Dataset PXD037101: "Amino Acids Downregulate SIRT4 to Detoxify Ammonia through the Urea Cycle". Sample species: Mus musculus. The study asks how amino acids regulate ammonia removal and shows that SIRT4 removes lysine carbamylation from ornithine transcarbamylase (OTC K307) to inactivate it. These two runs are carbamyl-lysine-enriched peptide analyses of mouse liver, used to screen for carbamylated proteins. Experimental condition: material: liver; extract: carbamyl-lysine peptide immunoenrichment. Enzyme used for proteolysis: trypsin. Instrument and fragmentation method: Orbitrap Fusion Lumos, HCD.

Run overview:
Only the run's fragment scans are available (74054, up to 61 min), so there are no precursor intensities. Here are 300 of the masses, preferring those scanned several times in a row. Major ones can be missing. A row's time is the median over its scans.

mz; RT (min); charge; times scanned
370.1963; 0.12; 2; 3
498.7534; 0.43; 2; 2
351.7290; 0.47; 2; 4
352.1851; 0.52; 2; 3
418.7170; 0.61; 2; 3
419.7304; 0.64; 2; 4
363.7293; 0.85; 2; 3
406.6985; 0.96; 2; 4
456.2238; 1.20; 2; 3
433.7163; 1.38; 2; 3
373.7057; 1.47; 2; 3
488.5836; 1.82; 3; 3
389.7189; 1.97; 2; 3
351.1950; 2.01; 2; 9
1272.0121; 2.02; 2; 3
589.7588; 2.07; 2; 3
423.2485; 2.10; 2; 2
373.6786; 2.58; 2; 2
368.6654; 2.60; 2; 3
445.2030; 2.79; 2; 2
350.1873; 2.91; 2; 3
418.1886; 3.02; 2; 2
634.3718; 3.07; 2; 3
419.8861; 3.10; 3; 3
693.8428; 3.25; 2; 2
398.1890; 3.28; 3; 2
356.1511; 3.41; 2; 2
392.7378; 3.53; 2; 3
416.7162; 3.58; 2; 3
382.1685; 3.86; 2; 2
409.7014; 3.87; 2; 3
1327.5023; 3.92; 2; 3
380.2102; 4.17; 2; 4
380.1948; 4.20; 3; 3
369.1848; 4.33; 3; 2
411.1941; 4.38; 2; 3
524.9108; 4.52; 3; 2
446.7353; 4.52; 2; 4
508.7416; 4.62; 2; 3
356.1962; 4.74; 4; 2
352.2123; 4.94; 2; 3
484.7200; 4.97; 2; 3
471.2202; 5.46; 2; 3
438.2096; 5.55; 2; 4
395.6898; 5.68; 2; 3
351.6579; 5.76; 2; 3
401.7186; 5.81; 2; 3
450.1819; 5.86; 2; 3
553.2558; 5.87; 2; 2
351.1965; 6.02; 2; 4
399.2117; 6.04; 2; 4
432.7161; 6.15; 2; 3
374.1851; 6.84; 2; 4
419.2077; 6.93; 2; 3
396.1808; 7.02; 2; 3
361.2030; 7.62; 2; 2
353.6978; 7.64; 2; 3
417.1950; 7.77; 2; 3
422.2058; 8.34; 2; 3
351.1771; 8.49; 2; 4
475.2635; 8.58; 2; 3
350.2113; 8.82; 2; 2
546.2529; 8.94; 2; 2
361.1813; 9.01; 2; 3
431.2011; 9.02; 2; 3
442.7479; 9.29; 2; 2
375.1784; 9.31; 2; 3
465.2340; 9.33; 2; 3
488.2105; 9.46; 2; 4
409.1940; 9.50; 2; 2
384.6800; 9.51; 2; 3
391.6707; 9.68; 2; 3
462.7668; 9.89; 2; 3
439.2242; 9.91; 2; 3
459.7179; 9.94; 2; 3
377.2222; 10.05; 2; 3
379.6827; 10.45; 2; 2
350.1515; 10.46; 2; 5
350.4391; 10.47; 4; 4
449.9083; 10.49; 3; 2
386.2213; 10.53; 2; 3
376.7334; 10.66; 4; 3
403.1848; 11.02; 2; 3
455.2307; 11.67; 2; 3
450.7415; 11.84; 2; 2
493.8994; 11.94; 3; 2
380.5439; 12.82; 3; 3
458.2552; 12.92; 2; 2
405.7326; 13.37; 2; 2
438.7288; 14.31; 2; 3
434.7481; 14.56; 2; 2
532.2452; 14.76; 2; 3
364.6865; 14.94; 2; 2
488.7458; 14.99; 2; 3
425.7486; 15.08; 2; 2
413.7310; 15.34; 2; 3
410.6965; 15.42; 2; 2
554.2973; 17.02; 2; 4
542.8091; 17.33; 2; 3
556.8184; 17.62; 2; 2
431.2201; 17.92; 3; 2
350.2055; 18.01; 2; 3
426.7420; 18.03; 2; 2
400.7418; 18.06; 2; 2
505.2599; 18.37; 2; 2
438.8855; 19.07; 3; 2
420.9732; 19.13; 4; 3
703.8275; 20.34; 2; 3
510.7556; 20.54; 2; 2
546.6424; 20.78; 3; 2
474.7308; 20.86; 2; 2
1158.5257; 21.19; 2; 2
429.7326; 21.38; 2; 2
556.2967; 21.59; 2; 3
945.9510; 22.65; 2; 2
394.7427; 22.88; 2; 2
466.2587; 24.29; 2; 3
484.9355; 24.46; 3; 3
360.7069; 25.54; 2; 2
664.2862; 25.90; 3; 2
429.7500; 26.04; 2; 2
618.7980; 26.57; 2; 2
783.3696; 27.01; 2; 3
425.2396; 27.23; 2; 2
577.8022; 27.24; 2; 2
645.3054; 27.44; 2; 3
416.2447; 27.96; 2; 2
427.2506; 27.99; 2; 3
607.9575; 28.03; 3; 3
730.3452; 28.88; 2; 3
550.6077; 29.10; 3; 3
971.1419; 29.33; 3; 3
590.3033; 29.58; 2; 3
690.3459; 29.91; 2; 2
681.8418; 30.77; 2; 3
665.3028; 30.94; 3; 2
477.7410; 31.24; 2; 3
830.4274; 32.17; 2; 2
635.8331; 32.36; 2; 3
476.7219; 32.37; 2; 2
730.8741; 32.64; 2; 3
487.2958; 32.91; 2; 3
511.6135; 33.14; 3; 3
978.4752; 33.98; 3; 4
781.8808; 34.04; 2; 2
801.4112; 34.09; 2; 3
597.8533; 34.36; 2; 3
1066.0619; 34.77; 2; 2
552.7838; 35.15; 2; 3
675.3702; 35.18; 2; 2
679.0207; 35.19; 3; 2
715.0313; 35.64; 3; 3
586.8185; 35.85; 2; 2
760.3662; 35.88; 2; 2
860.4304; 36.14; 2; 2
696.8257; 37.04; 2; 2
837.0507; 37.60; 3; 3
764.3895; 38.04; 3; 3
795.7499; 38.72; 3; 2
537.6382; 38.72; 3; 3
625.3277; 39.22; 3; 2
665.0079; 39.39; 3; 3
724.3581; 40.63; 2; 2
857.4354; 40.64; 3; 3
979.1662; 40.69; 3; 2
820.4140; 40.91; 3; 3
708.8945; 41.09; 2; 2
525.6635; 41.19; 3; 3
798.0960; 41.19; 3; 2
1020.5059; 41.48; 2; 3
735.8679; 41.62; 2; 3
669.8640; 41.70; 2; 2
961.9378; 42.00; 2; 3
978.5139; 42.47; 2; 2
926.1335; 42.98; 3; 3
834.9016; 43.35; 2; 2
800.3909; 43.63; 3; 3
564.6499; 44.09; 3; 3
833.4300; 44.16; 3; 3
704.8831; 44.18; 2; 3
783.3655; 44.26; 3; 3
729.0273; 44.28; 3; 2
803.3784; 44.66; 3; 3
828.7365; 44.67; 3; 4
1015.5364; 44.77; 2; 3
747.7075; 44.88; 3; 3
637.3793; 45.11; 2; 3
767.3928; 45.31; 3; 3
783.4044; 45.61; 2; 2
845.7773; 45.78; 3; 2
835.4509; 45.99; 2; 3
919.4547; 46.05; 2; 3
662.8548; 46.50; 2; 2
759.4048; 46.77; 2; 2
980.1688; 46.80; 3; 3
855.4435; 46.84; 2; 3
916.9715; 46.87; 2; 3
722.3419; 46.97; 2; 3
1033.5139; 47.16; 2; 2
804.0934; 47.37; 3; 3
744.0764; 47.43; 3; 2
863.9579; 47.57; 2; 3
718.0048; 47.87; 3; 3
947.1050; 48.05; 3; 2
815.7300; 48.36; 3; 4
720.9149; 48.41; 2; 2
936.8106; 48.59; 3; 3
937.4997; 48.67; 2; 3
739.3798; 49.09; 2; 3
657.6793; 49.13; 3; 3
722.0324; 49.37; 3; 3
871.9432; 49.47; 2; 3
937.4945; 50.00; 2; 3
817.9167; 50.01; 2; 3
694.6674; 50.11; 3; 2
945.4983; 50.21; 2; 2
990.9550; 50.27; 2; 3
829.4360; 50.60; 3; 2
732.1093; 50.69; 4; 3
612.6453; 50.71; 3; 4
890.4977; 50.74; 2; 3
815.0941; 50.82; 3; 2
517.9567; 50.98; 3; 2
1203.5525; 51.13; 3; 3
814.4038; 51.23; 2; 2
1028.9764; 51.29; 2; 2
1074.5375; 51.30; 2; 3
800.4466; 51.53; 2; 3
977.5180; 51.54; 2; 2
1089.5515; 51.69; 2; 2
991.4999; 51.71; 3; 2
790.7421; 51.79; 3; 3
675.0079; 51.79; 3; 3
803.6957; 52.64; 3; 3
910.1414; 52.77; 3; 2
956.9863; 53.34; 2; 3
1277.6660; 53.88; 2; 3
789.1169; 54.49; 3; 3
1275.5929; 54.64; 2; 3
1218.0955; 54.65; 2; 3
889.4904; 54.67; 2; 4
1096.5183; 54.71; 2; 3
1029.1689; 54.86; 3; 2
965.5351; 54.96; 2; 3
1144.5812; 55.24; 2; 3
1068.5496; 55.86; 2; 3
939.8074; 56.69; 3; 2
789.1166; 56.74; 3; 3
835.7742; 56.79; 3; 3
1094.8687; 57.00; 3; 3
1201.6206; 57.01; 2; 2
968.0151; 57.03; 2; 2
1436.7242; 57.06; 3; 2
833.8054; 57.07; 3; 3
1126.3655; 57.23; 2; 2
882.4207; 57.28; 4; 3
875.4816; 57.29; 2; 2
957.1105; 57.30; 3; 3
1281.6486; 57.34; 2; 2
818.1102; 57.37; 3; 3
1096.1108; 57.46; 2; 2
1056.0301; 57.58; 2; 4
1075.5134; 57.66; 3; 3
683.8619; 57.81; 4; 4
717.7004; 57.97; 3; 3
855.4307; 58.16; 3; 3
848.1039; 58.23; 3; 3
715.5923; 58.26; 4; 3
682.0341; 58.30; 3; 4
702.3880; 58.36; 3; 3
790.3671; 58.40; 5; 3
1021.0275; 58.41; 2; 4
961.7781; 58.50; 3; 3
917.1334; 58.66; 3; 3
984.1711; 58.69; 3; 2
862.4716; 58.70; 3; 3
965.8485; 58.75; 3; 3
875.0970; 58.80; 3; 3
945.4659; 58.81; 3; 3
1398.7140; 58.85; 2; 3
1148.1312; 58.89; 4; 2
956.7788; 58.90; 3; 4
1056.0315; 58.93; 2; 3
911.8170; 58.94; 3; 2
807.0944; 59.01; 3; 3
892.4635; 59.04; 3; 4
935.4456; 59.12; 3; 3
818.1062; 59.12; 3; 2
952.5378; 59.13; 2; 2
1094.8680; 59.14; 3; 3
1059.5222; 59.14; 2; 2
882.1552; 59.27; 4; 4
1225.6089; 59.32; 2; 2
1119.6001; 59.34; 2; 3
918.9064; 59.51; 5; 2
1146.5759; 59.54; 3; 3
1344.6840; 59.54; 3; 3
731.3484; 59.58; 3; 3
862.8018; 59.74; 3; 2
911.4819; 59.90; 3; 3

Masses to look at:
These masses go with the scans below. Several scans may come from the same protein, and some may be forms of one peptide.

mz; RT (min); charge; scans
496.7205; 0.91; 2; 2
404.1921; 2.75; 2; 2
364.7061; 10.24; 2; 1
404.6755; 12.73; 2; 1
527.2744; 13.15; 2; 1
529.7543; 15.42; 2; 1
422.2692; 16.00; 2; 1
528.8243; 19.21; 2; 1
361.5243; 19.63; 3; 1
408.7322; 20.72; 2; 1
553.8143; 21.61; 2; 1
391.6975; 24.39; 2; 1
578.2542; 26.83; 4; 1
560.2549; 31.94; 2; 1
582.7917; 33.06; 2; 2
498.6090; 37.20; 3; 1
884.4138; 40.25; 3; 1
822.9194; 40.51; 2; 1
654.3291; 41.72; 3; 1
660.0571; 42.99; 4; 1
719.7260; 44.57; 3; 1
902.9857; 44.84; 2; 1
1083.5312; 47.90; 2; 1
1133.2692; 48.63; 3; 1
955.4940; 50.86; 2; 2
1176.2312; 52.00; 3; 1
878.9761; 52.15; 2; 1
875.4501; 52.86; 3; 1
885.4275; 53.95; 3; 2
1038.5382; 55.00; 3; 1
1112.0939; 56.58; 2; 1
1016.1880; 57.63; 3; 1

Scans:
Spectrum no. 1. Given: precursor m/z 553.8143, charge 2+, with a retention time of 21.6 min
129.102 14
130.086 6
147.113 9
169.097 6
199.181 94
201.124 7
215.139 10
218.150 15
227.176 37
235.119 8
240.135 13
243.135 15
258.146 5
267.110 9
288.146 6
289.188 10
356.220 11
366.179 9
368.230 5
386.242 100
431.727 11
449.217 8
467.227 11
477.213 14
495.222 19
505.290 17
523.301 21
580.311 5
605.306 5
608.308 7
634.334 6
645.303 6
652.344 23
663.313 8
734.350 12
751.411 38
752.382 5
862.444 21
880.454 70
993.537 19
Fragment ions:
mz,ion
147.11,y_1 +K
218.15,y_2 +A
289.19,y_3 +A
386.24,y_4 +P
523.30,y_5 +H
652.34,y_6 +E
751.41,y_7 +V
880.45,y_8 +E
993.54,y_9 +L
227.18,b_2 +LL
356.22,b_3 +E
129.10,y_1-H2O
130.09,y_1-NH3
201.12,y_2-NH3
368.23,y_4-H2O
634.33,y_6-H2O
862.44,y_8-H2O
431.73,y_8-H2O++
199.18,a_2
169.10,int PA
215.14,int LE-CO
235.12,int HP
240.14,int PAA
243.14,int LE
267.11,int EH
366.18,int VEH
495.22,int EVEH
ID: LLEVEHPAAK 99%
Protein: T-complex protein 1 subunit alpha (Tcp1, P11983)

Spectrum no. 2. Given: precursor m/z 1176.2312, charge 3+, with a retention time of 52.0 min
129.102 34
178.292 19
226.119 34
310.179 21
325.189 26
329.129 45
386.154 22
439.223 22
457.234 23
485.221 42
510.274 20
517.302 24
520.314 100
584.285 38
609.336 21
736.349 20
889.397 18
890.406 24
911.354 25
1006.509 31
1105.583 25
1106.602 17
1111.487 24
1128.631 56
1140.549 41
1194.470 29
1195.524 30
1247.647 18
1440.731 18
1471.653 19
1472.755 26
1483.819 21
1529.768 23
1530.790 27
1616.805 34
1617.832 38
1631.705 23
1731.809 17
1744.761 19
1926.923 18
Fragment ions: -
ID: unidentified
Seems to contain ions of: C(cam)PAGVVPAC(cam)HNSEDTVTISGPQAAVNEFVEQLK, charge 3, m/z 1175.56; its peaks: b_3 329.13, b_5 485.22, y_4 517.30, b_6 584.29, y_9 1105.58

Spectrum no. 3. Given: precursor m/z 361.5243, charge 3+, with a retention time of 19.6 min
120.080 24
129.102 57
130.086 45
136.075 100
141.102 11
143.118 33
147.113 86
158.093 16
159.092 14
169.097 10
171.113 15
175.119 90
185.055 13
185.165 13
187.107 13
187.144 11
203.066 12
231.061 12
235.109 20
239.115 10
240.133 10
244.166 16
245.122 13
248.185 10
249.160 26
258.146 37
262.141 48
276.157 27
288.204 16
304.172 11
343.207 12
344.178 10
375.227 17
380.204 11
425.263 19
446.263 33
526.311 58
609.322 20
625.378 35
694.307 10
Fragment ions:
mz,ion
175.12,y_1 +R
288.20,y_2 +I
425.26,y_3 +H
526.31,y_4 +T
625.38,y_5 +V
158.09,y_1-NH3
187.11,a_2
ID: VDDQVTHIR 99%
Protein: Tyrosine-protein phosphatase non-receptor type 6 (Ptpn6, P29351)

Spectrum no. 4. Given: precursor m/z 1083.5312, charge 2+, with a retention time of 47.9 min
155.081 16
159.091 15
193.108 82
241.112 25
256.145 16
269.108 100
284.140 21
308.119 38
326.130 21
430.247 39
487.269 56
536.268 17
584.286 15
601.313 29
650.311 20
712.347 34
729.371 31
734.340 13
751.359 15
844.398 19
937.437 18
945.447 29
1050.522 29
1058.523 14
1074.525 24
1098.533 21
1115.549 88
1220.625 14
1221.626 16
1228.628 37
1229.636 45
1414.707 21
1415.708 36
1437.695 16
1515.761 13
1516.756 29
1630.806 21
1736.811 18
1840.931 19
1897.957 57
Fragment ions:
mz,ion
430.25,y_3 +PWK
487.27,y_4 +G
601.31,y_5 +N
729.37,y_6 +Q
844.40,y_7 +D
945.45,y_8 +T
1058.52,y_9 +L
1115.55,y_10 +G
1228.63,y_11 +I
1414.71,y_12 +W
1515.76,y_13 +T
269.11,b_2 +HM
326.13,b_3 +G
536.27,b_5 +PL
650.31,b_6 +N
751.36,b_7 +T
937.44,b_8 +W
1050.52,b_9 +I
1220.63,b_11 +GL
584.29,y_5-NH3
712.35,y_6-NH3
1098.53,y_10-NH3
308.12,b_3-H2O
241.11,a_2
1074.53,p-NH3++
155.08,int GP
256.15,int PW-CO
284.14,int PW
159.09,W immonium
1221.63,b_11 M+1
1229.64,y_11 M+1
1415.71,y_12 M+1
1516.76,y_13 M+1
ID: HMGPLNTWIGLTDQNGPWK picked at isotope +1 99%
Protein: Asialoglycoprotein receptor 1 (Asgr1, P34927)

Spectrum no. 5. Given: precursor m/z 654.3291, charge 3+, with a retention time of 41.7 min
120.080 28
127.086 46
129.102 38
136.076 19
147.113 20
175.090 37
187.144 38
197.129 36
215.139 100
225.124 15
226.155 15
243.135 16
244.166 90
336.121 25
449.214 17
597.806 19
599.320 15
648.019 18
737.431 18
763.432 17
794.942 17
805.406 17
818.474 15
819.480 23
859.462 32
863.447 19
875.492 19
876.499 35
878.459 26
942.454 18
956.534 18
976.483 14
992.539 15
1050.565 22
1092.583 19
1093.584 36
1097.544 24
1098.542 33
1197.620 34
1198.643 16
Fragment ions:
mz,ion
147.11,y_1 +K
805.41,y_7
942.45,y_8 +H
1098.54,y_10 +GV
1197.62,y_11 +V
599.32,y_11++
863.45,b_8
129.10,y_1-H2O
175.09,a_2
136.08,Y immonium
ID: AMGDYLIVGVHTDEEIAK 90%
Protein: Ethanolamine-phosphate cytidylyltransferase (Pcyt2, Q922E4)

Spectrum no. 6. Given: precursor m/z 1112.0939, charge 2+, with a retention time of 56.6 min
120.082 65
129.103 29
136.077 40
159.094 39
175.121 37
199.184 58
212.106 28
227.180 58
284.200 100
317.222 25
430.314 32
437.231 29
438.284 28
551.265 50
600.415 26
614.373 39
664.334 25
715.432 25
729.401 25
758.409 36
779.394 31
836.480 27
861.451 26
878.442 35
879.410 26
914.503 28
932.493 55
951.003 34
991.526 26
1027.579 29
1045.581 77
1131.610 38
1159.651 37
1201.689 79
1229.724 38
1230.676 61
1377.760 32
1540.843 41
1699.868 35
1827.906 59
Fragment ions:
mz,ion
317.22,y_3 +AVK
600.42,y_6 +AVL
1159.65,y_11
1377.76,y_13 +FA
227.18,b_2 +II
284.20,b_3 +G
129.10,y_1-H2O
199.18,a_2
120.08,F immonium
136.08,Y immonium
ID: IIGINGDYFAN(deam)MVVDAVLAVK 80%
Protein: T-complex protein 1 subunit alpha (Tcp1, P11983), if the peptide is right

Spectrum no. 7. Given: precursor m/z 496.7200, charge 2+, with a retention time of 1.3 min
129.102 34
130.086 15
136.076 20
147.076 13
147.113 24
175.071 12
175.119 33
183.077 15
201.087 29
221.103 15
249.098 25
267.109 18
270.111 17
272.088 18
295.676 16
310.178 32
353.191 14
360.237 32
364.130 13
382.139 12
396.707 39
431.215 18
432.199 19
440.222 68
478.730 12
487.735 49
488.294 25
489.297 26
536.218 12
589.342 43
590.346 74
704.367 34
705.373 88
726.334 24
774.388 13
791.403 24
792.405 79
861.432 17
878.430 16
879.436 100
Fragment ions:
mz,ion
147.11,y_1 +K
310.18,y_2 +Y
726.33,y_6
432.20,y_7++ +H
267.11,b_2 +EH
382.14,b_3 +D
129.10,y_1-H2O
130.09,y_1-NH3
249.10,b_2-H2O
364.13,b_3-H2O
536.22,b_5-H2O
136.08,Y immonium
ID: EHDTAEYK 99%
Protein: Tyrosine-protein phosphatase non-receptor type 6 (Ptpn6, P29351)

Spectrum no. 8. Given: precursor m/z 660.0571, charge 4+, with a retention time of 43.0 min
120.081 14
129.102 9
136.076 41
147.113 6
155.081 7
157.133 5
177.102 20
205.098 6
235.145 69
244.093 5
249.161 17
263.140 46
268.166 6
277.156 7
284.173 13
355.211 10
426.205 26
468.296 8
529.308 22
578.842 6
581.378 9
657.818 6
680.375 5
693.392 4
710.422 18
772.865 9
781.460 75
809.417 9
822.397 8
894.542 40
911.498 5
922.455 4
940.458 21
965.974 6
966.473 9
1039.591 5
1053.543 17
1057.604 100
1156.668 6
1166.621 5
Fragment ions:
mz,ion
147.11,y_1 +K
268.17,y_4++ +QFL
693.39,y_6 +GT
657.82,y_11++
772.87,y_13++ +TE
822.40,y_14++ +V
922.46,y_16++ +SL
965.97,y_17++ +S
205.10,b_2 +GF
129.10,y_1-H2O
177.10,a_2
120.08,F immonium
966.47,y_17++ M+1
ID: GFDQQMSSLVTEHMESHGTQFLK 90%
Protein: Thioredoxin reductase 2, mitochondrial (Txnrd2, Q9JLT4)
Likely co-fragmented peptide: GPILMELQTYR, charge 2, m/z 660.85; its peaks: b_2 155.08, y_5 680.38, y_6 809.42, y_7 940.46, y_8 1053.54, y_9 1166.62

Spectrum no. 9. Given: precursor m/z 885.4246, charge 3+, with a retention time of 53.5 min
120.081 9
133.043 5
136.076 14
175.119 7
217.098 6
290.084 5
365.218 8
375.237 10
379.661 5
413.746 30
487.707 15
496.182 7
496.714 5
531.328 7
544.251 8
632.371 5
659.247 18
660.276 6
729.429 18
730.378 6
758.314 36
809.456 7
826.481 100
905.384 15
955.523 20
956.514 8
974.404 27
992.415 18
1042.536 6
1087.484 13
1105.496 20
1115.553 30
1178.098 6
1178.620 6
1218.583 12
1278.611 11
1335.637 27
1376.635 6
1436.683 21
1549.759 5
Fragment ions:
mz,ion
175.12,y_1 +R
375.24,y_3 +SL
531.33,y_5 +GV
632.37,y_6 +T
729.43,y_7 +P
365.22,y_7++
826.48,y_8 +P
413.75,y_8++
955.52,y_9 +E
1115.55,y_10 +C(cam)
1278.61,y_11 +Y
1335.64,y_12 +G
1436.68,y_13 +T
1549.76,y_14 +L
496.18,b_5
659.25,b_6 +Y
758.31,b_7 +V
379.66,b_7++
905.38,b_8 +F
992.42,b_9 +S
496.71,b_9++
1105.50,b_10 +L
1218.58,b_11 +L
1376.64,b_13 +TG
809.46,y_8-NH3
974.40,b_9-H2O
487.71,b_9-H2O++
1087.48,b_10-H2O
544.25,b_10-H2O++
290.08,int C(cam)E
120.08,F immonium
133.04,C(cam) immonium
136.08,Y immonium
ID: HGGEDYVFSLLTGYC(cam)EPPTGVSLR 99%
Protein: Cytochrome c1, heme protein, mitochondrial (Cyc1, Q9D0M3)

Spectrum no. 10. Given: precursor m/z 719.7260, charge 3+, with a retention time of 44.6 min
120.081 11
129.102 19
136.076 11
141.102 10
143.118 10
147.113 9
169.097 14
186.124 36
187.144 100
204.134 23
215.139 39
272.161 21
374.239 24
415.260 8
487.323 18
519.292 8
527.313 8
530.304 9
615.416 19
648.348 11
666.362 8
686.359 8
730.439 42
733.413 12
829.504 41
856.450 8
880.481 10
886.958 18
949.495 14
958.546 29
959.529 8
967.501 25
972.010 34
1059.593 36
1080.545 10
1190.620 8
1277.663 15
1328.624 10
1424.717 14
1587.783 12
Fragment ions:
mz,ion
147.11,y_1 +K
204.13,y_2 +G
374.24,y_4 +GI
487.32,y_5 +L
615.42,y_6 +K
730.44,y_7 +D
829.50,y_8 +V
415.26,y_8++
958.55,y_9 +E
1059.59,y_10 +T
530.30,y_10++
1190.62,y_11 +M
1277.66,y_12 +S
1424.72,y_13 +F
1587.78,y_14 +Y
886.96,y_15++ +K(cam)
972.01,y_17++ +GI
648.35,y_17+++
215.14,b_2 +TL
272.16,b_3 +G
733.41,b_6 +IK(cam)Y
880.48,b_7 +F
967.50,b_8 +S
1328.62,b_11 +MTE
129.10,y_1-H2O
186.12,y_2-H2O
949.50,b_8-H2O
1080.55,b_9-H2O
187.14,a_2
519.29,int GIK(cam)Y
120.08,F immonium
136.08,Y immonium
ID: TLGIK(cam)YFSMTEVDKLGIGK 90%
Protein: Arginase-1 (Arg1, Q61176)

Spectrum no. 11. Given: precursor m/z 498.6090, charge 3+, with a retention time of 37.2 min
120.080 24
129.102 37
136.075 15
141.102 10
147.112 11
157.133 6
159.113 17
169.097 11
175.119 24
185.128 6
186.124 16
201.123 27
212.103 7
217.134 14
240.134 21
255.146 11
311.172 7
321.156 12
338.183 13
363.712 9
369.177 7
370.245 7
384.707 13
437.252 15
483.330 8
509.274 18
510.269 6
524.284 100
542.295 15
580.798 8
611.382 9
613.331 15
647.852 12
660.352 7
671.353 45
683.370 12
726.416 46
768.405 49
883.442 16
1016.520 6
Fragment ions:
mz,ion
175.12,y_1 +R
338.18,y_2 +Y
437.25,y_3 +V
524.28,y_4 +S
671.35,y_5 +F
768.41,y_6 +P
384.71,y_6++
185.13,b_2 +LA
370.25,b_3 +K(cam)
483.33,b_4 +L
726.42,b_6 +QD
363.71,b_6++
660.35,b_11++
321.16,y_2-NH3
157.13,a_2
542.30,int K(cam)LQD
120.08,F immonium
136.08,Y immonium
ID: LAK(cam)LQDPFSVYR 85%
Protein: Succinate dehydrogenase [ubiquinone] iron-sulfur subunit, mitochondrial (Sdhb, Q9CQA3)

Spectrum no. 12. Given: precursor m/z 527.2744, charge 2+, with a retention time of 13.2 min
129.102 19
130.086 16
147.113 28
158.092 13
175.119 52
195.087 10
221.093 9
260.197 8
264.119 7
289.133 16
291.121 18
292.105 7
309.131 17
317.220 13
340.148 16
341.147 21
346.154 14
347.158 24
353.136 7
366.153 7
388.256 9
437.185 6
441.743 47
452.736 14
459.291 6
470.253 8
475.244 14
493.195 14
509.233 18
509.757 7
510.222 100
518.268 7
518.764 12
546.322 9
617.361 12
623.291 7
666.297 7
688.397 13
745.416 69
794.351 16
Fragment ions:
mz,ion
147.11,y_1 +K
260.20,y_2 +L
317.22,y_3 +G
388.26,y_4 +A
459.29,y_5 +A
546.32,y_6 +S
617.36,y_7 +A
688.40,y_8 +A
745.42,y_9 +G
441.74,y_10++ +H
470.25,y_11++ +G
309.13,b_3 +NGH
366.15,b_4 +G
437.19,b_5 +A
666.30,b_8 +ASA
794.35,b_10 +AG
129.10,y_1-H2O
130.09,y_1-NH3
291.12,b_3-H2O
292.11,b_3-NH3
518.27,p-H2O++
518.76,p-NH3++
195.09,int GH
ID: NGHGAASAAGLK 99%
Protein: Ethanolamine-phosphate cytidylyltransferase (Pcyt2, Q922E4)

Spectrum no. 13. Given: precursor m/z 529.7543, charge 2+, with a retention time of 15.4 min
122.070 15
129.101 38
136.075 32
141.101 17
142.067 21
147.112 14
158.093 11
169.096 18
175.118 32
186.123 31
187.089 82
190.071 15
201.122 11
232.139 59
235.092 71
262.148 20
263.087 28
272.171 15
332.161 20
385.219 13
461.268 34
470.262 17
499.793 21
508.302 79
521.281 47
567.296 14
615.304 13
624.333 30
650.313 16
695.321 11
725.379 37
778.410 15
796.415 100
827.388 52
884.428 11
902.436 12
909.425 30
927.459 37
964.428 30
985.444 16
Fragment ions:
mz,ion
147.11,y_1 +K
461.27,y_3 +K(cam)E
624.33,y_4 +Y
725.38,y_5 +T
796.42,y_6 +A
927.46,y_7 +M
263.09,b_2 +MM
129.10,y_1-H2O
778.41,y_6-H2O
235.09,a_2
136.08,Y immonium
ID: MMATYK(cam)EK 70%
Protein: Succinate dehydrogenase [ubiquinone] iron-sulfur subunit, mitochondrial (Sdhb, Q9CQA3), if the peptide is right

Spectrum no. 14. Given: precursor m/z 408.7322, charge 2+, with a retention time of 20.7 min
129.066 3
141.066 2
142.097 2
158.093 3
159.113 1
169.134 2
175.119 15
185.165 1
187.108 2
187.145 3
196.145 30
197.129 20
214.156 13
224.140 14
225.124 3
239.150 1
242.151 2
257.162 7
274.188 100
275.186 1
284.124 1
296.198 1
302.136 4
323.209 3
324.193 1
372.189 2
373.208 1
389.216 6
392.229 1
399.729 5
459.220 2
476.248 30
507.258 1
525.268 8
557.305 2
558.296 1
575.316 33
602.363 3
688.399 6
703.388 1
Fragment ions:
mz,ion
175.12,y_1 +R
274.19,y_2 +V
389.22,y_3 +D
476.25,y_4 +S
575.32,y_5 +V
688.40,y_6 +L
242.15,b_2 +QL
158.09,y_1-NH3
257.16,y_2-NH3
372.19,y_3-NH3
459.22,y_4-NH3
557.31,y_5-H2O
558.30,y_5-NH3
224.14,b_2-H2O
225.12,b_2-NH3
323.21,b_3-H2O
324.19,b_3-NH3
525.27,b_5-H2O
214.16,a_2
399.73,p-H2O++
159.11,int VS-CO
187.11,int VS
284.12,int VSD-H2O
302.14,int VSD
ID: QLVSDVR 99%
Protein: Asialoglycoprotein receptor 1 (Asgr1, P34927)

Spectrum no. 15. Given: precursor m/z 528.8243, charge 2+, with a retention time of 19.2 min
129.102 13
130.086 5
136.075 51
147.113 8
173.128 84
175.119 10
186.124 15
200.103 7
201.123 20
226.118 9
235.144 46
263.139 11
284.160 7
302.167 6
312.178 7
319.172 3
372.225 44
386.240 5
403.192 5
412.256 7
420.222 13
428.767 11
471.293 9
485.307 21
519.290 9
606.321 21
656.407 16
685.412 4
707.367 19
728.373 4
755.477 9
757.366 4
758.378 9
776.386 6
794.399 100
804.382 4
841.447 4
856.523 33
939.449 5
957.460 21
Fragment ions:
mz,ion
147.11,y_1 +K
372.23,y_3 +PQ
485.31,y_4 +I
656.41,y_5 +K(carb)
755.48,y_6 +V
856.52,y_7 +T
428.77,y_7++
201.12,b_2 +TV
302.17,b_3 +T
129.10,y_1-H2O
130.09,y_1-NH3
284.16,b_3-H2O
173.13,a_2
471.29,int VTVK(carb)
ID: TVTVK(carb)IPQK 90%
Protein: Retinal dehydrogenase 2 (Aldh1a2, Q62148)

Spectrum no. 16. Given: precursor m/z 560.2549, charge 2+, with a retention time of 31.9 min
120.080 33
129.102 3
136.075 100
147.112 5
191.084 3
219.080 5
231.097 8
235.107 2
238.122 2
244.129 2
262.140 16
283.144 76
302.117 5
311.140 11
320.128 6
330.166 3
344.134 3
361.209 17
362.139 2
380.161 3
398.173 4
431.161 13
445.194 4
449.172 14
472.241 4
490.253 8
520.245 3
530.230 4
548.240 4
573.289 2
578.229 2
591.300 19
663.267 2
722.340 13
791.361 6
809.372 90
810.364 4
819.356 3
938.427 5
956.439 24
Fragment ions:
mz,ion
147.11,y_1 +K
262.14,y_2 +D
361.21,y_3 +V
490.25,y_4 +E
591.30,y_5 +T
722.34,y_6 +M
809.37,y_7 +S
956.44,y_8 +F
311.14,b_2 +YF
398.17,b_3 +S
129.10,y_1-H2O
244.13,y_2-H2O
472.24,y_4-H2O
573.29,y_5-H2O
791.36,y_7-H2O
938.43,y_8-H2O
380.16,b_3-H2O
283.14,a_2
191.08,int SM-CO
219.08,int SM
231.10,int TE
235.11,int FS
302.12,int SMT-H2O
320.13,int SMT
330.17,int TEV
362.14,int MTE
445.19,int TEVD
449.17,int SMTE
120.08,F immonium
136.08,Y immonium
ID: YFSMTEVDK 99%
Protein: Arginase-1 (Arg1, Q61176)

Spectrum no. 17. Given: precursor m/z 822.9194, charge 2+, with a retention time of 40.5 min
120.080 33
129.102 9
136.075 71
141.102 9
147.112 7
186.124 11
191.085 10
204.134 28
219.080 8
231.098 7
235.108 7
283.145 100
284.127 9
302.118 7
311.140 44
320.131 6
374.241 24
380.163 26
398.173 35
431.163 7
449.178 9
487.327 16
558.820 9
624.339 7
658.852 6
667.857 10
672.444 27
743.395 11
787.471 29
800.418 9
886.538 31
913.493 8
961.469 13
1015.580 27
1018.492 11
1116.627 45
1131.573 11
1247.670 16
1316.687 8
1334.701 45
Relative to scan 10, this peptide measures about 512.33 Da lighter. Shared peaks include scan 10's y_1, y_2, y_4 and y_5.
Fragment ions:
mz,ion
147.11,y_1 +K
204.13,y_2 +G
374.24,y_4 +GI
487.33,y_5 +L
672.44,y_6 +K(cam)
787.47,y_7 +D
886.54,y_8 +V
1015.58,y_9 +E
1116.63,y_10 +T
558.82,y_10++
1247.67,y_11 +M
624.34,y_11++
1334.70,y_12 +S
667.86,y_12++
311.14,b_2 +YF
398.17,b_3 +S
129.10,y_1-H2O
186.12,y_2-H2O
1316.69,y_12-H2O
658.85,y_12-H2O++
380.16,b_3-H2O
283.15,a_2
191.09,int SM-CO
219.08,int SM
231.10,int TE
235.11,int FS
302.12,int SMT-H2O
320.13,int SMT
120.08,F immonium
136.08,Y immonium
ID: YFSMTEVDK(cam)LGIGK 90%
Protein: Arginase-1 (Arg1, Q61176)

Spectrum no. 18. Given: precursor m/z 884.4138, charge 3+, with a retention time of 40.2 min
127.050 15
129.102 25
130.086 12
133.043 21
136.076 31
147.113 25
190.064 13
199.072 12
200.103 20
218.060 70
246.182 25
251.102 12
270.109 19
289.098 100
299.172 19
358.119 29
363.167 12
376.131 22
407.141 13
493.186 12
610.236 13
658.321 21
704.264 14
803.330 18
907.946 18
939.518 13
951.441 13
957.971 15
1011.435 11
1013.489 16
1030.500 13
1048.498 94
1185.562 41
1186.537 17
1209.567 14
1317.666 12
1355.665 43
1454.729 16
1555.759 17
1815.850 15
Fragment ions:
mz,ion
147.11,y_1 +K
246.18,y_2 +V
951.44,y_8
1048.50,y_9 +P
1185.56,y_10 +H
1355.67,y_12 +GI
1454.73,y_13 +V
1555.76,y_14 +T
907.95,y_16++ +MQ
218.06,b_2 +C(cam)G
289.10,b_3 +A
376.13,b_4 +S
610.24,b_6 +YA
129.10,y_1-H2O
130.09,y_1-NH3
1030.50,y_9-H2O
358.12,b_4-H2O
133.04,a_1
190.06,a_2
200.10,int AQ
251.10,int SY
299.17,int AQV
363.17,int YAQ
136.08,Y immonium
ID: C(cam)GASYAQVMQTVGIHPTC(cam)SEEVVK 99%
Protein: Thioredoxin reductase 2, mitochondrial (Txnrd2, Q9JLT4)

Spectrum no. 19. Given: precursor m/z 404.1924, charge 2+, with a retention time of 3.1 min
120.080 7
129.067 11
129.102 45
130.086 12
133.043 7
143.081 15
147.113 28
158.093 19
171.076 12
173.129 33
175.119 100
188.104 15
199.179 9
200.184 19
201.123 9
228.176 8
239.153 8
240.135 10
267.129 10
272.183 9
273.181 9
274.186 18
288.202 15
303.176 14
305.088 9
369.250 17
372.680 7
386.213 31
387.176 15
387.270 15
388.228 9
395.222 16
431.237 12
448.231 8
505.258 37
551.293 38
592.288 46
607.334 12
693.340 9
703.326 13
Fragment ions:
mz,ion
175.12,y_1 +R
288.20,y_2 +L
448.23,y_3 +C(cam)
505.26,y_4 +G
592.29,y_5 +S
693.34,y_6 +T
158.09,y_1-NH3
188.10,a_2
133.04,C(cam) immonium
ID: NTSGC(cam)LR 99%
Protein: Splicing regulator ARVCF (Arvcf, P98203)

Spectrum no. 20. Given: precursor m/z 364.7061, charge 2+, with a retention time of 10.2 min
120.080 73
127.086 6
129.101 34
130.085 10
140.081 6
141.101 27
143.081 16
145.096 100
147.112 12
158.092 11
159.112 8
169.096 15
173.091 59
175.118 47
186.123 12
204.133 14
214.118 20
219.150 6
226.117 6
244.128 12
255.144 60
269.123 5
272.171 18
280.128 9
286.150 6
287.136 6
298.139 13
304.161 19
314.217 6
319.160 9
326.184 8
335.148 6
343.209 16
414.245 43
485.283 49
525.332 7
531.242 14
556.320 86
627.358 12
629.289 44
Fragment ions:
mz,ion
175.12,y_1 +R
272.17,y_2 +P
343.21,y_3 +A
414.25,y_4 +A
485.28,y_5 +A
556.32,y_6 +A
627.36,y_7 +A
173.09,b_2 +TA
244.13,b_3 +A
158.09,y_1-NH3
255.14,y_2-NH3
326.18,y_3-NH3
226.12,b_3-H2O
145.10,a_2
141.10,int AP-CO
143.08,int AA
169.10,int AP
214.12,int AAA
ID: TAAAAAPR 99%
Protein: Succinate dehydrogenase [ubiquinone] iron-sulfur subunit, mitochondrial (Sdhb, Q9CQA3)

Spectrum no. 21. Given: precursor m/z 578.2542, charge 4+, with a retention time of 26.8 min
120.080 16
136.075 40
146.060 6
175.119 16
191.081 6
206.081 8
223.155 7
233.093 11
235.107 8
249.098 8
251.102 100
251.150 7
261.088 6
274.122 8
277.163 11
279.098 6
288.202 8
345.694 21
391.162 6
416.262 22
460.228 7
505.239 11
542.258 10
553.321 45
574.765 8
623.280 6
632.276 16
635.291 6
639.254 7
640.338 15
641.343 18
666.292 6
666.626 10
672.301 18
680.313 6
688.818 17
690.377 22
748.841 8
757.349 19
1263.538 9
Fragment ions:
mz,ion
175.12,y_1 +R
288.20,y_2 +L
416.26,y_3 +Q
553.32,y_4 +H
277.16,y_4++
690.38,y_5 +H
345.69,y_5++
460.23,y_7++ +ND
574.77,y_9++ +ND
1263.54,y_10 +D
632.28,y_10++
688.82,y_11++ +L
757.35,y_12++ +H
505.24,y_12+++
635.29,y_15+++ +DFQ
279.10,b_2 +DY
680.31,y_11-NH3++
748.84,y_12-NH3++
261.09,b_2-H2O
251.10,a_2
223.16,int HL-CO
251.15,int HL
391.16,int QDF
120.08,F immonium
136.08,Y immonium
ID: DYQDFQHLDNDNDHHQLR 99%
Protein: Asialoglycoprotein receptor 1 (Asgr1, P34927)

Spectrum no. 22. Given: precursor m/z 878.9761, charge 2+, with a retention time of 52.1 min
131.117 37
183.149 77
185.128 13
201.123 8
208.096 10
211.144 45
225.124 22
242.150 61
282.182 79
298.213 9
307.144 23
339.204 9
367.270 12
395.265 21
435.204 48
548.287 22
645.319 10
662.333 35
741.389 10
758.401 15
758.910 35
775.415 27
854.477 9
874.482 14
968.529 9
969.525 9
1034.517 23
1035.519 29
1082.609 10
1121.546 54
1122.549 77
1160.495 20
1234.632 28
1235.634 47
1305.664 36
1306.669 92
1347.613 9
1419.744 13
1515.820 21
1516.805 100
Fragment ions:
mz,ion
307.14,y_2 +C(cam)K
435.20,y_4 +GA
548.29,y_5 +I
662.33,y_6 +N
775.42,y_7 +L
874.48,y_8 +V
1034.52,y_9 +C(cam)
1121.55,y_10 +S
1234.63,y_11 +L
1305.66,y_12 +A
758.40,y_14++ +PI
242.15,b_2 +LQ
339.20,b_3 +P
225.12,b_2-NH3
282.18,int PIA
298.21,int IAL
395.27,int PIAL
1035.52,y_9 M+1
ID: LQPIALSC(cam)VLNIGAC(cam)K 99%
Protein: Peptidyl-prolyl cis-trans isomerase D (Ppid, Q9CR16)

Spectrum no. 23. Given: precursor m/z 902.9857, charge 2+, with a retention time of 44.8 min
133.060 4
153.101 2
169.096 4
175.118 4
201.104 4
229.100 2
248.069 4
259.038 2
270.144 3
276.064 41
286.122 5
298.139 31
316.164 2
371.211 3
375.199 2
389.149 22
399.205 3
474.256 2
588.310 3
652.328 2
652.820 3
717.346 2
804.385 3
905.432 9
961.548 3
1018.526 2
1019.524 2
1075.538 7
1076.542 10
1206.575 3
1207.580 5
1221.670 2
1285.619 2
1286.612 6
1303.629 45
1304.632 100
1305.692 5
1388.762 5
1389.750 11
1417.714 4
Fragment ions:
mz,ion
175.12,y_1 +R
961.55,y_9
1388.76,y_14
169.10,b_2 +PA
316.16,b_3 +F
399.21,b_4-H2O
ID: PAFTPATGTPVLGGLSYR 45%
Protein: Arginase-1 (Arg1, Q61176), if the peptide is right

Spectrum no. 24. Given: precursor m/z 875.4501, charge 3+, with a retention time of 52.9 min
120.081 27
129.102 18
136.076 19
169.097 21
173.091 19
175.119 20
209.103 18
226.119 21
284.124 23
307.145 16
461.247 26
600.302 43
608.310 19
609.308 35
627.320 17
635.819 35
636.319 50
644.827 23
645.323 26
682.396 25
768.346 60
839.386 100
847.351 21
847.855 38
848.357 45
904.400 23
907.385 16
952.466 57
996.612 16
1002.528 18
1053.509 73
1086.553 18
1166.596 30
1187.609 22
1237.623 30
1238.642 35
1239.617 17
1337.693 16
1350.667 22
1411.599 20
Fragment ions:
mz,ion
175.12,y_1 +R
461.25,y_4 +GTQ
608.31,y_5 +F
768.35,y_6 +C(cam)
839.39,y_7 +A
952.47,y_8 +L
1053.51,y_9 +T
1166.60,y_10 +L
1237.62,y_11 +A
173.09,b_2 +TA
1002.53,b_9
609.31,b_11++ +NT
644.83,b_12++ +A
284.12,b_3-H2O
600.30,b_11-H2O++
635.82,b_12-H2O++
636.32,b_12-NH3++
120.08,F immonium
ID: TAEEVK(cam)STVNTAVALTLAC(cam)FGTQR 65%
Protein: Arginase-1 (Arg1, Q61176), if the peptide is right

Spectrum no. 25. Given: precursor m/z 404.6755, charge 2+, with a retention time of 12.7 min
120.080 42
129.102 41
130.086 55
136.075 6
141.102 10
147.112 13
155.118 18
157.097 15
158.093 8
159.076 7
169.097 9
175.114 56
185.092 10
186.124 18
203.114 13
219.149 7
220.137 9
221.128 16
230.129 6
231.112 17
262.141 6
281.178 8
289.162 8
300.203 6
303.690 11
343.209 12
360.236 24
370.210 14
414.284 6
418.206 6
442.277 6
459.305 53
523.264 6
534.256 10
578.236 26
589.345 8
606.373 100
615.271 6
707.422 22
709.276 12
Fragment ions:
mz,ion
289.16,y_3 +GGR
418.21,y_4 +E
578.24,y_5 +C(cam)
709.28,y_6 +M
158.09,y_1-NH3
ID: VMC(cam)EGGR 90%
Protein: Tyrosine-protein phosphatase non-receptor type 6 (Ptpn6, P29351)

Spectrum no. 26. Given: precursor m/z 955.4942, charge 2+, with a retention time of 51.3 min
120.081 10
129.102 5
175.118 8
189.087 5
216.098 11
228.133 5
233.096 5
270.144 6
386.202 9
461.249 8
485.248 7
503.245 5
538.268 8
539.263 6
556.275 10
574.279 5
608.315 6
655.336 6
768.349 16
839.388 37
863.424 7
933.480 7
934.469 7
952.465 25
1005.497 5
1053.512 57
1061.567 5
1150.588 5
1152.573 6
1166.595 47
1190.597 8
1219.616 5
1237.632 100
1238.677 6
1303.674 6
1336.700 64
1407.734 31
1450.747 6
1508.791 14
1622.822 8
Fragment ions:
mz,ion
175.12,y_1 +R
461.25,y_4 +GTQ
608.32,y_5 +F
768.35,y_6 +C(cam)
839.39,y_7 +A
952.47,y_8 +L
1053.51,y_9 +T
1166.60,y_10 +L
1237.63,y_11 +A
1336.70,y_12 +V
1407.73,y_13 +A
1508.79,y_14 +T
1622.82,y_15 +N
189.09,b_2 +ST
503.25,b_5 +VNT
574.28,b_6 +A
1219.62,y_11-H2O
270.14,b_3-H2O
556.28,b_6-H2O
655.34,b_7-H2O
216.10,int NT
386.20,int VNTA
120.08,F immonium
ID: STVNTAVALTLAC(cam)FGTQR 99%
Protein: Arginase-1 (Arg1, Q61176)

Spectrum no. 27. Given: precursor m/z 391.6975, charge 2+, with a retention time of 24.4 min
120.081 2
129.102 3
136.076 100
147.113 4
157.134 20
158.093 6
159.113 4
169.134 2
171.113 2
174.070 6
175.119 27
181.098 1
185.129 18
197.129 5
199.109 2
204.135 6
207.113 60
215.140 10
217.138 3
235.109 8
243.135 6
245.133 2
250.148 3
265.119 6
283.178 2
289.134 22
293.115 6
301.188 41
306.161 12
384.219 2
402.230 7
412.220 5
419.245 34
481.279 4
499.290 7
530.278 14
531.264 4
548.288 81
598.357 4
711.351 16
Fragment ions:
mz,ion
147.11,y_1 +K
548.29,y_5
711.35,y_6 +Y
235.11,b_2 +AY
129.10,y_1-H2O
531.26,y_5-NH3
207.11,a_2
136.08,Y immonium
ID: AYQAAMK 30%
Protein: Cyclin-T1 (Ccnt1, Q9QWV9), if the peptide is right

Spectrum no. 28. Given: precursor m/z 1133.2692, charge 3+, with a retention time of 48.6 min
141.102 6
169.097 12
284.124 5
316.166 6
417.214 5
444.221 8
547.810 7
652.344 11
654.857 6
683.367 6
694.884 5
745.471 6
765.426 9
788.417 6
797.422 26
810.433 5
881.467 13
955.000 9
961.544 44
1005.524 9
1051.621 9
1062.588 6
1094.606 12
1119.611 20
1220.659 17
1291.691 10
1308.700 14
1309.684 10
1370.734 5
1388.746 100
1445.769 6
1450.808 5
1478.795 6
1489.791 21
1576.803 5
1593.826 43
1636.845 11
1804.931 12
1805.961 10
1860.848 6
Fragment ions:
mz,ion
652.34,y_6
765.43,y_7 +L
961.54,y_9 +PV
1062.59,y_10 +T
1119.61,y_11 +G
1220.66,y_12 +T
1291.69,y_13 +A
1388.75,y_14 +P
694.88,y_14++
1489.79,y_15 +T
1636.85,y_16 +F
1804.93,y_18 +PA
745.47,b_6
1094.61,b_9 +SFD
547.81,b_9++
1308.70,b_11 +VD
654.86,b_11++
683.37,b_12++ +G
1478.80,b_13 +L
1593.83,b_14 +D
797.42,b_14++
881.47,b_16++ +PA
955.00,b_17++ +F
1005.52,b_18++ +T
1370.73,y_14-H2O
810.43,y_16-NH3++
1576.80,b_14-NH3
788.42,b_14-H2O++
1450.81,a_13
141.10,int PA-CO
169.10,int PA
284.12,int DPA
316.17,int PAF
417.21,int PAFT
ID: KRPIHLSFDVDGLDPAFTPATGTPVLGGLSYR 99%
Protein: Arginase-1 (Arg1, Q61176)

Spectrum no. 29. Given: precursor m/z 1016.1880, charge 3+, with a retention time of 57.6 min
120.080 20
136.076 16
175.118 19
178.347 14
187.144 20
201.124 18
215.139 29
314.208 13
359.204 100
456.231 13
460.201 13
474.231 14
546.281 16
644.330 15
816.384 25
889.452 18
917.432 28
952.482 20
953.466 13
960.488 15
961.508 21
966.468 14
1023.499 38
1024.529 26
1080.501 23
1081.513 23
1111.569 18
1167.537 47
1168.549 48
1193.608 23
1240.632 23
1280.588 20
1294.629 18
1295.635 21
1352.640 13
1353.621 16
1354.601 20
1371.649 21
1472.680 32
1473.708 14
Fragment ions:
mz,ion
175.12,y_1 +R
966.47,y_8
1023.50,y_9 +G
1193.61,y_11 +GI
1294.63,y_12 +T
215.14,b_2 +TL
314.21,b_3 +V
187.14,a_2
120.08,F immonium
136.08,Y immonium
1295.64,y_12 M+1
ID: TLVVGASYVALEC(cam)AGFLTGIGLDTTVMMR picked at isotope +1 90%
Protein: Thioredoxin reductase 2, mitochondrial (Txnrd2, Q9JLT4)

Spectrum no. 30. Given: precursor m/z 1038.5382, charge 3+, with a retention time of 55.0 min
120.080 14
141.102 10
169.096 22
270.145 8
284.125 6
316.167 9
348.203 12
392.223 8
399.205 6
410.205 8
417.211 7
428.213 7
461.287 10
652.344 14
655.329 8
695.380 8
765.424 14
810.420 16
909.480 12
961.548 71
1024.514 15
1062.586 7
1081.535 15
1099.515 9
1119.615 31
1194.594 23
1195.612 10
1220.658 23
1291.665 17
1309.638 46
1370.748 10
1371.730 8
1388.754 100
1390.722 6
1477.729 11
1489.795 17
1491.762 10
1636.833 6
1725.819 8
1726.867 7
Compared with scan 28, this peptide measures about 284.19 Da lighter. Recurring here: scan 28's y_6, y_7, y_9, y_10, y_11, y_12, y_14 and y_15. Moved by the same mass: that scan's b_6 to 461.29 (b_4 here), b_9 to 810.42 (b_7 here), b_11 to 1024.51 (b_9 here), b_13 to 1194.59 (b_11 here), b_14 to 1309.64 (b_12 here).
Fragment ions:
mz,ion
652.34,y_6
765.42,y_7 +L
961.55,y_9 +PV
1062.59,y_10 +T
1119.62,y_11 +G
1220.66,y_12 +T
1388.75,y_14 +PA
1489.80,y_15 +T
348.20,b_3 +PIH
461.29,b_4 +L
695.38,b_6 +SF
810.42,b_7 +D
909.48,b_8 +V
1024.51,b_9 +D
1081.54,b_10 +G
1194.59,b_11 +L
1309.64,b_12 +D
655.33,b_12++
1477.73,b_14 +PA
1725.82,b_16 +FT
1370.75,y_14-H2O
1371.73,y_14-NH3
141.10,int PA-CO
169.10,int PA
270.15,int TPA
284.13,int DPA
316.17,int PAF
417.21,int PAFT
428.21,int PATGT
120.08,F immonium
ID: PIHLSFDVDGLDPAFTPATGTPVLGGLSYR 99%
Protein: Arginase-1 (Arg1, Q61176)

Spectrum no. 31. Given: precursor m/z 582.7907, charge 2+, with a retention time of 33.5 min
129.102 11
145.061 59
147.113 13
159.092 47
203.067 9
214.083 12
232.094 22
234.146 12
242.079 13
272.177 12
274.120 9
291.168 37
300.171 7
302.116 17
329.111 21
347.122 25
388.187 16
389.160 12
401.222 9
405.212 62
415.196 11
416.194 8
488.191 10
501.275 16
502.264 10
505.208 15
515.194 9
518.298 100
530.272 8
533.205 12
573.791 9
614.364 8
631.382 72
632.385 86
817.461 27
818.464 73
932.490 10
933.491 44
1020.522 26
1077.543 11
Fragment ions: -
ID: not identified

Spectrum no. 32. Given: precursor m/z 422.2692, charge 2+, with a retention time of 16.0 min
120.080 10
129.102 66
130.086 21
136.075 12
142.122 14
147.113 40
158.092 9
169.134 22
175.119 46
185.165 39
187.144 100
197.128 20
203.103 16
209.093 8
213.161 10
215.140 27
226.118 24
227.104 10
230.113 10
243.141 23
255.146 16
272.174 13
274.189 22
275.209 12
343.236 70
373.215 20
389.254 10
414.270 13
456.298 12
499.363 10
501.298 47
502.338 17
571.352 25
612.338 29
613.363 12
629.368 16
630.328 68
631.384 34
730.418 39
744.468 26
Fragment ions:
mz,ion
147.11,y_1 +K
275.21,y_2 +K
389.25,y_3 +N
502.34,y_4 +L
631.38,y_5 +E
744.47,y_6 +L
213.16,b_2 +VL
129.10,y_1-H2O
130.09,y_1-NH3
613.36,y_5-H2O
185.17,a_2
ID: VLELNKK 99%
Protein: Tyrosine-protein phosphatase non-receptor type 6 (Ptpn6, P29351)

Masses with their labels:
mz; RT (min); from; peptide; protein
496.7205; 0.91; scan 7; EHDTAEYK; Ptpn6
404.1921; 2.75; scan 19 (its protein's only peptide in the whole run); NTSGC(cam)LR; Arvcf (rests on one peptide)
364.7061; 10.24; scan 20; TAAAAAPR; Sdhb
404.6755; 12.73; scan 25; VMC(cam)EGGR; Ptpn6
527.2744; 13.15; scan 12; NGHGAASAAGLK; Pcyt2
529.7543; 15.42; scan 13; MMATYK(cam)EK (uncertain); Sdhb, if the peptide is right
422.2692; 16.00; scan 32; VLELNKK; Ptpn6
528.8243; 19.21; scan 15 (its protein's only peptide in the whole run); TVTVK(carb)IPQK; Aldh1a2 (rests on one peptide)
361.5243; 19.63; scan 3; VDDQVTHIR; Ptpn6
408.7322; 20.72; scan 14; QLVSDVR; Asgr1
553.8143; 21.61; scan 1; LLEVEHPAAK; Tcp1
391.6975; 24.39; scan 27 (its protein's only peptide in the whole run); AYQAAMK (only a guess); Ccnt1, if the peptide is right (rests on one peptide)
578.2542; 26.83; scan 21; DYQDFQHLDNDNDHHQLR; Asgr1
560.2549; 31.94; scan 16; YFSMTEVDK; Arg1
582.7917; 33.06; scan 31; unlabelled; -
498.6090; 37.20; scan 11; LAK(cam)LQDPFSVYR; Sdhb
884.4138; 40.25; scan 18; C(cam)GASYAQVMQTVGIHPTC(cam)SEEVVK; Txnrd2
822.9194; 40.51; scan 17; YFSMTEVDK(cam)LGIGK; Arg1
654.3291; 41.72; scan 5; AMGDYLIVGVHTDEEIAK; Pcyt2
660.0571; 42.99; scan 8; GFDQQMSSLVTEHMESHGTQFLK; Txnrd2
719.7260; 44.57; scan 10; TLGIK(cam)YFSMTEVDKLGIGK; Arg1
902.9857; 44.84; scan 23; PAFTPATGTPVLGGLSYR (only a guess); Arg1, if the peptide is right
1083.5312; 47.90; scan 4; HMGPLNTWIGLTDQNGPWK picked at isotope +1; Asgr1
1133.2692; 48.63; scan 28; KRPIHLSFDVDGLDPAFTPATGTPVLGGLSYR; Arg1
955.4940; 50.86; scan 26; STVNTAVALTLAC(cam)FGTQR; Arg1
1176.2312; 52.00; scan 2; unlabelled; -
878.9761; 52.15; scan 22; LQPIALSC(cam)VLNIGAC(cam)K; Ppid
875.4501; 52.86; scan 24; TAEEVK(cam)STVNTAVALTLAC(cam)FGTQR (uncertain); Arg1, if the peptide is right
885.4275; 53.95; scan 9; HGGEDYVFSLLTGYC(cam)EPPTGVSLR; Cyc1
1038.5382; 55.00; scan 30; PIHLSFDVDGLDPAFTPATGTPVLGGLSYR; Arg1
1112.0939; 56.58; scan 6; IIGINGDYFAN(deam)MVVDAVLAVK (uncertain); Tcp1, if the peptide is right
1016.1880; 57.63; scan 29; TLVVGASYVALEC(cam)AGFLTGIGLDTTVMMR picked at isotope +1; Txnrd2

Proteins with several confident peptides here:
- Scans 3, 7, 25 and 32: 4 peptides of Tyrosine-protein phosphatase non-receptor type 6 (Ptpn6, P29351). These scans cover residues 45-53, 169-175, 227-233 and 384-391 of its 595 residues.
- Scans 4, 14 and 21: 3 peptides of Asialoglycoprotein receptor 1 (Asgr1, P34927). These scans cover residues 4-21, 128-134 and 203-221 of its 284 residues.
- Scans 5 and 12: 2 peptides of Ethanolamine-phosphate cytidylyltransferase (Pcyt2, Q922E4). These scans cover residues 4-15 and 47-64 of its 404 residues.
- Scans 8, 18 and 29: 3 peptides of Thioredoxin reductase 2, mitochondrial (Txnrd2, Q9JLT4). These scans cover residues 221-249, 255-277 and 483-506 of its 524 residues.
- Scans 10, 16, 17, 26, 28 and 30: 6 peptides of Arginase-1 (Arg1, Q61176). These scans cover residues 192-210, 224-255 and 291-308 of its 323 residues. Scans 23 and 24 may belong here too.
- Scans 11 and 20: 2 peptides of Succinate dehydrogenase [ubiquinone] iron-sulfur subunit, mitochondrial (Sdhb, Q9CQA3). These scans cover residues 33-40 and 233-244 of its 282 residues. Scan 13 may belong here too.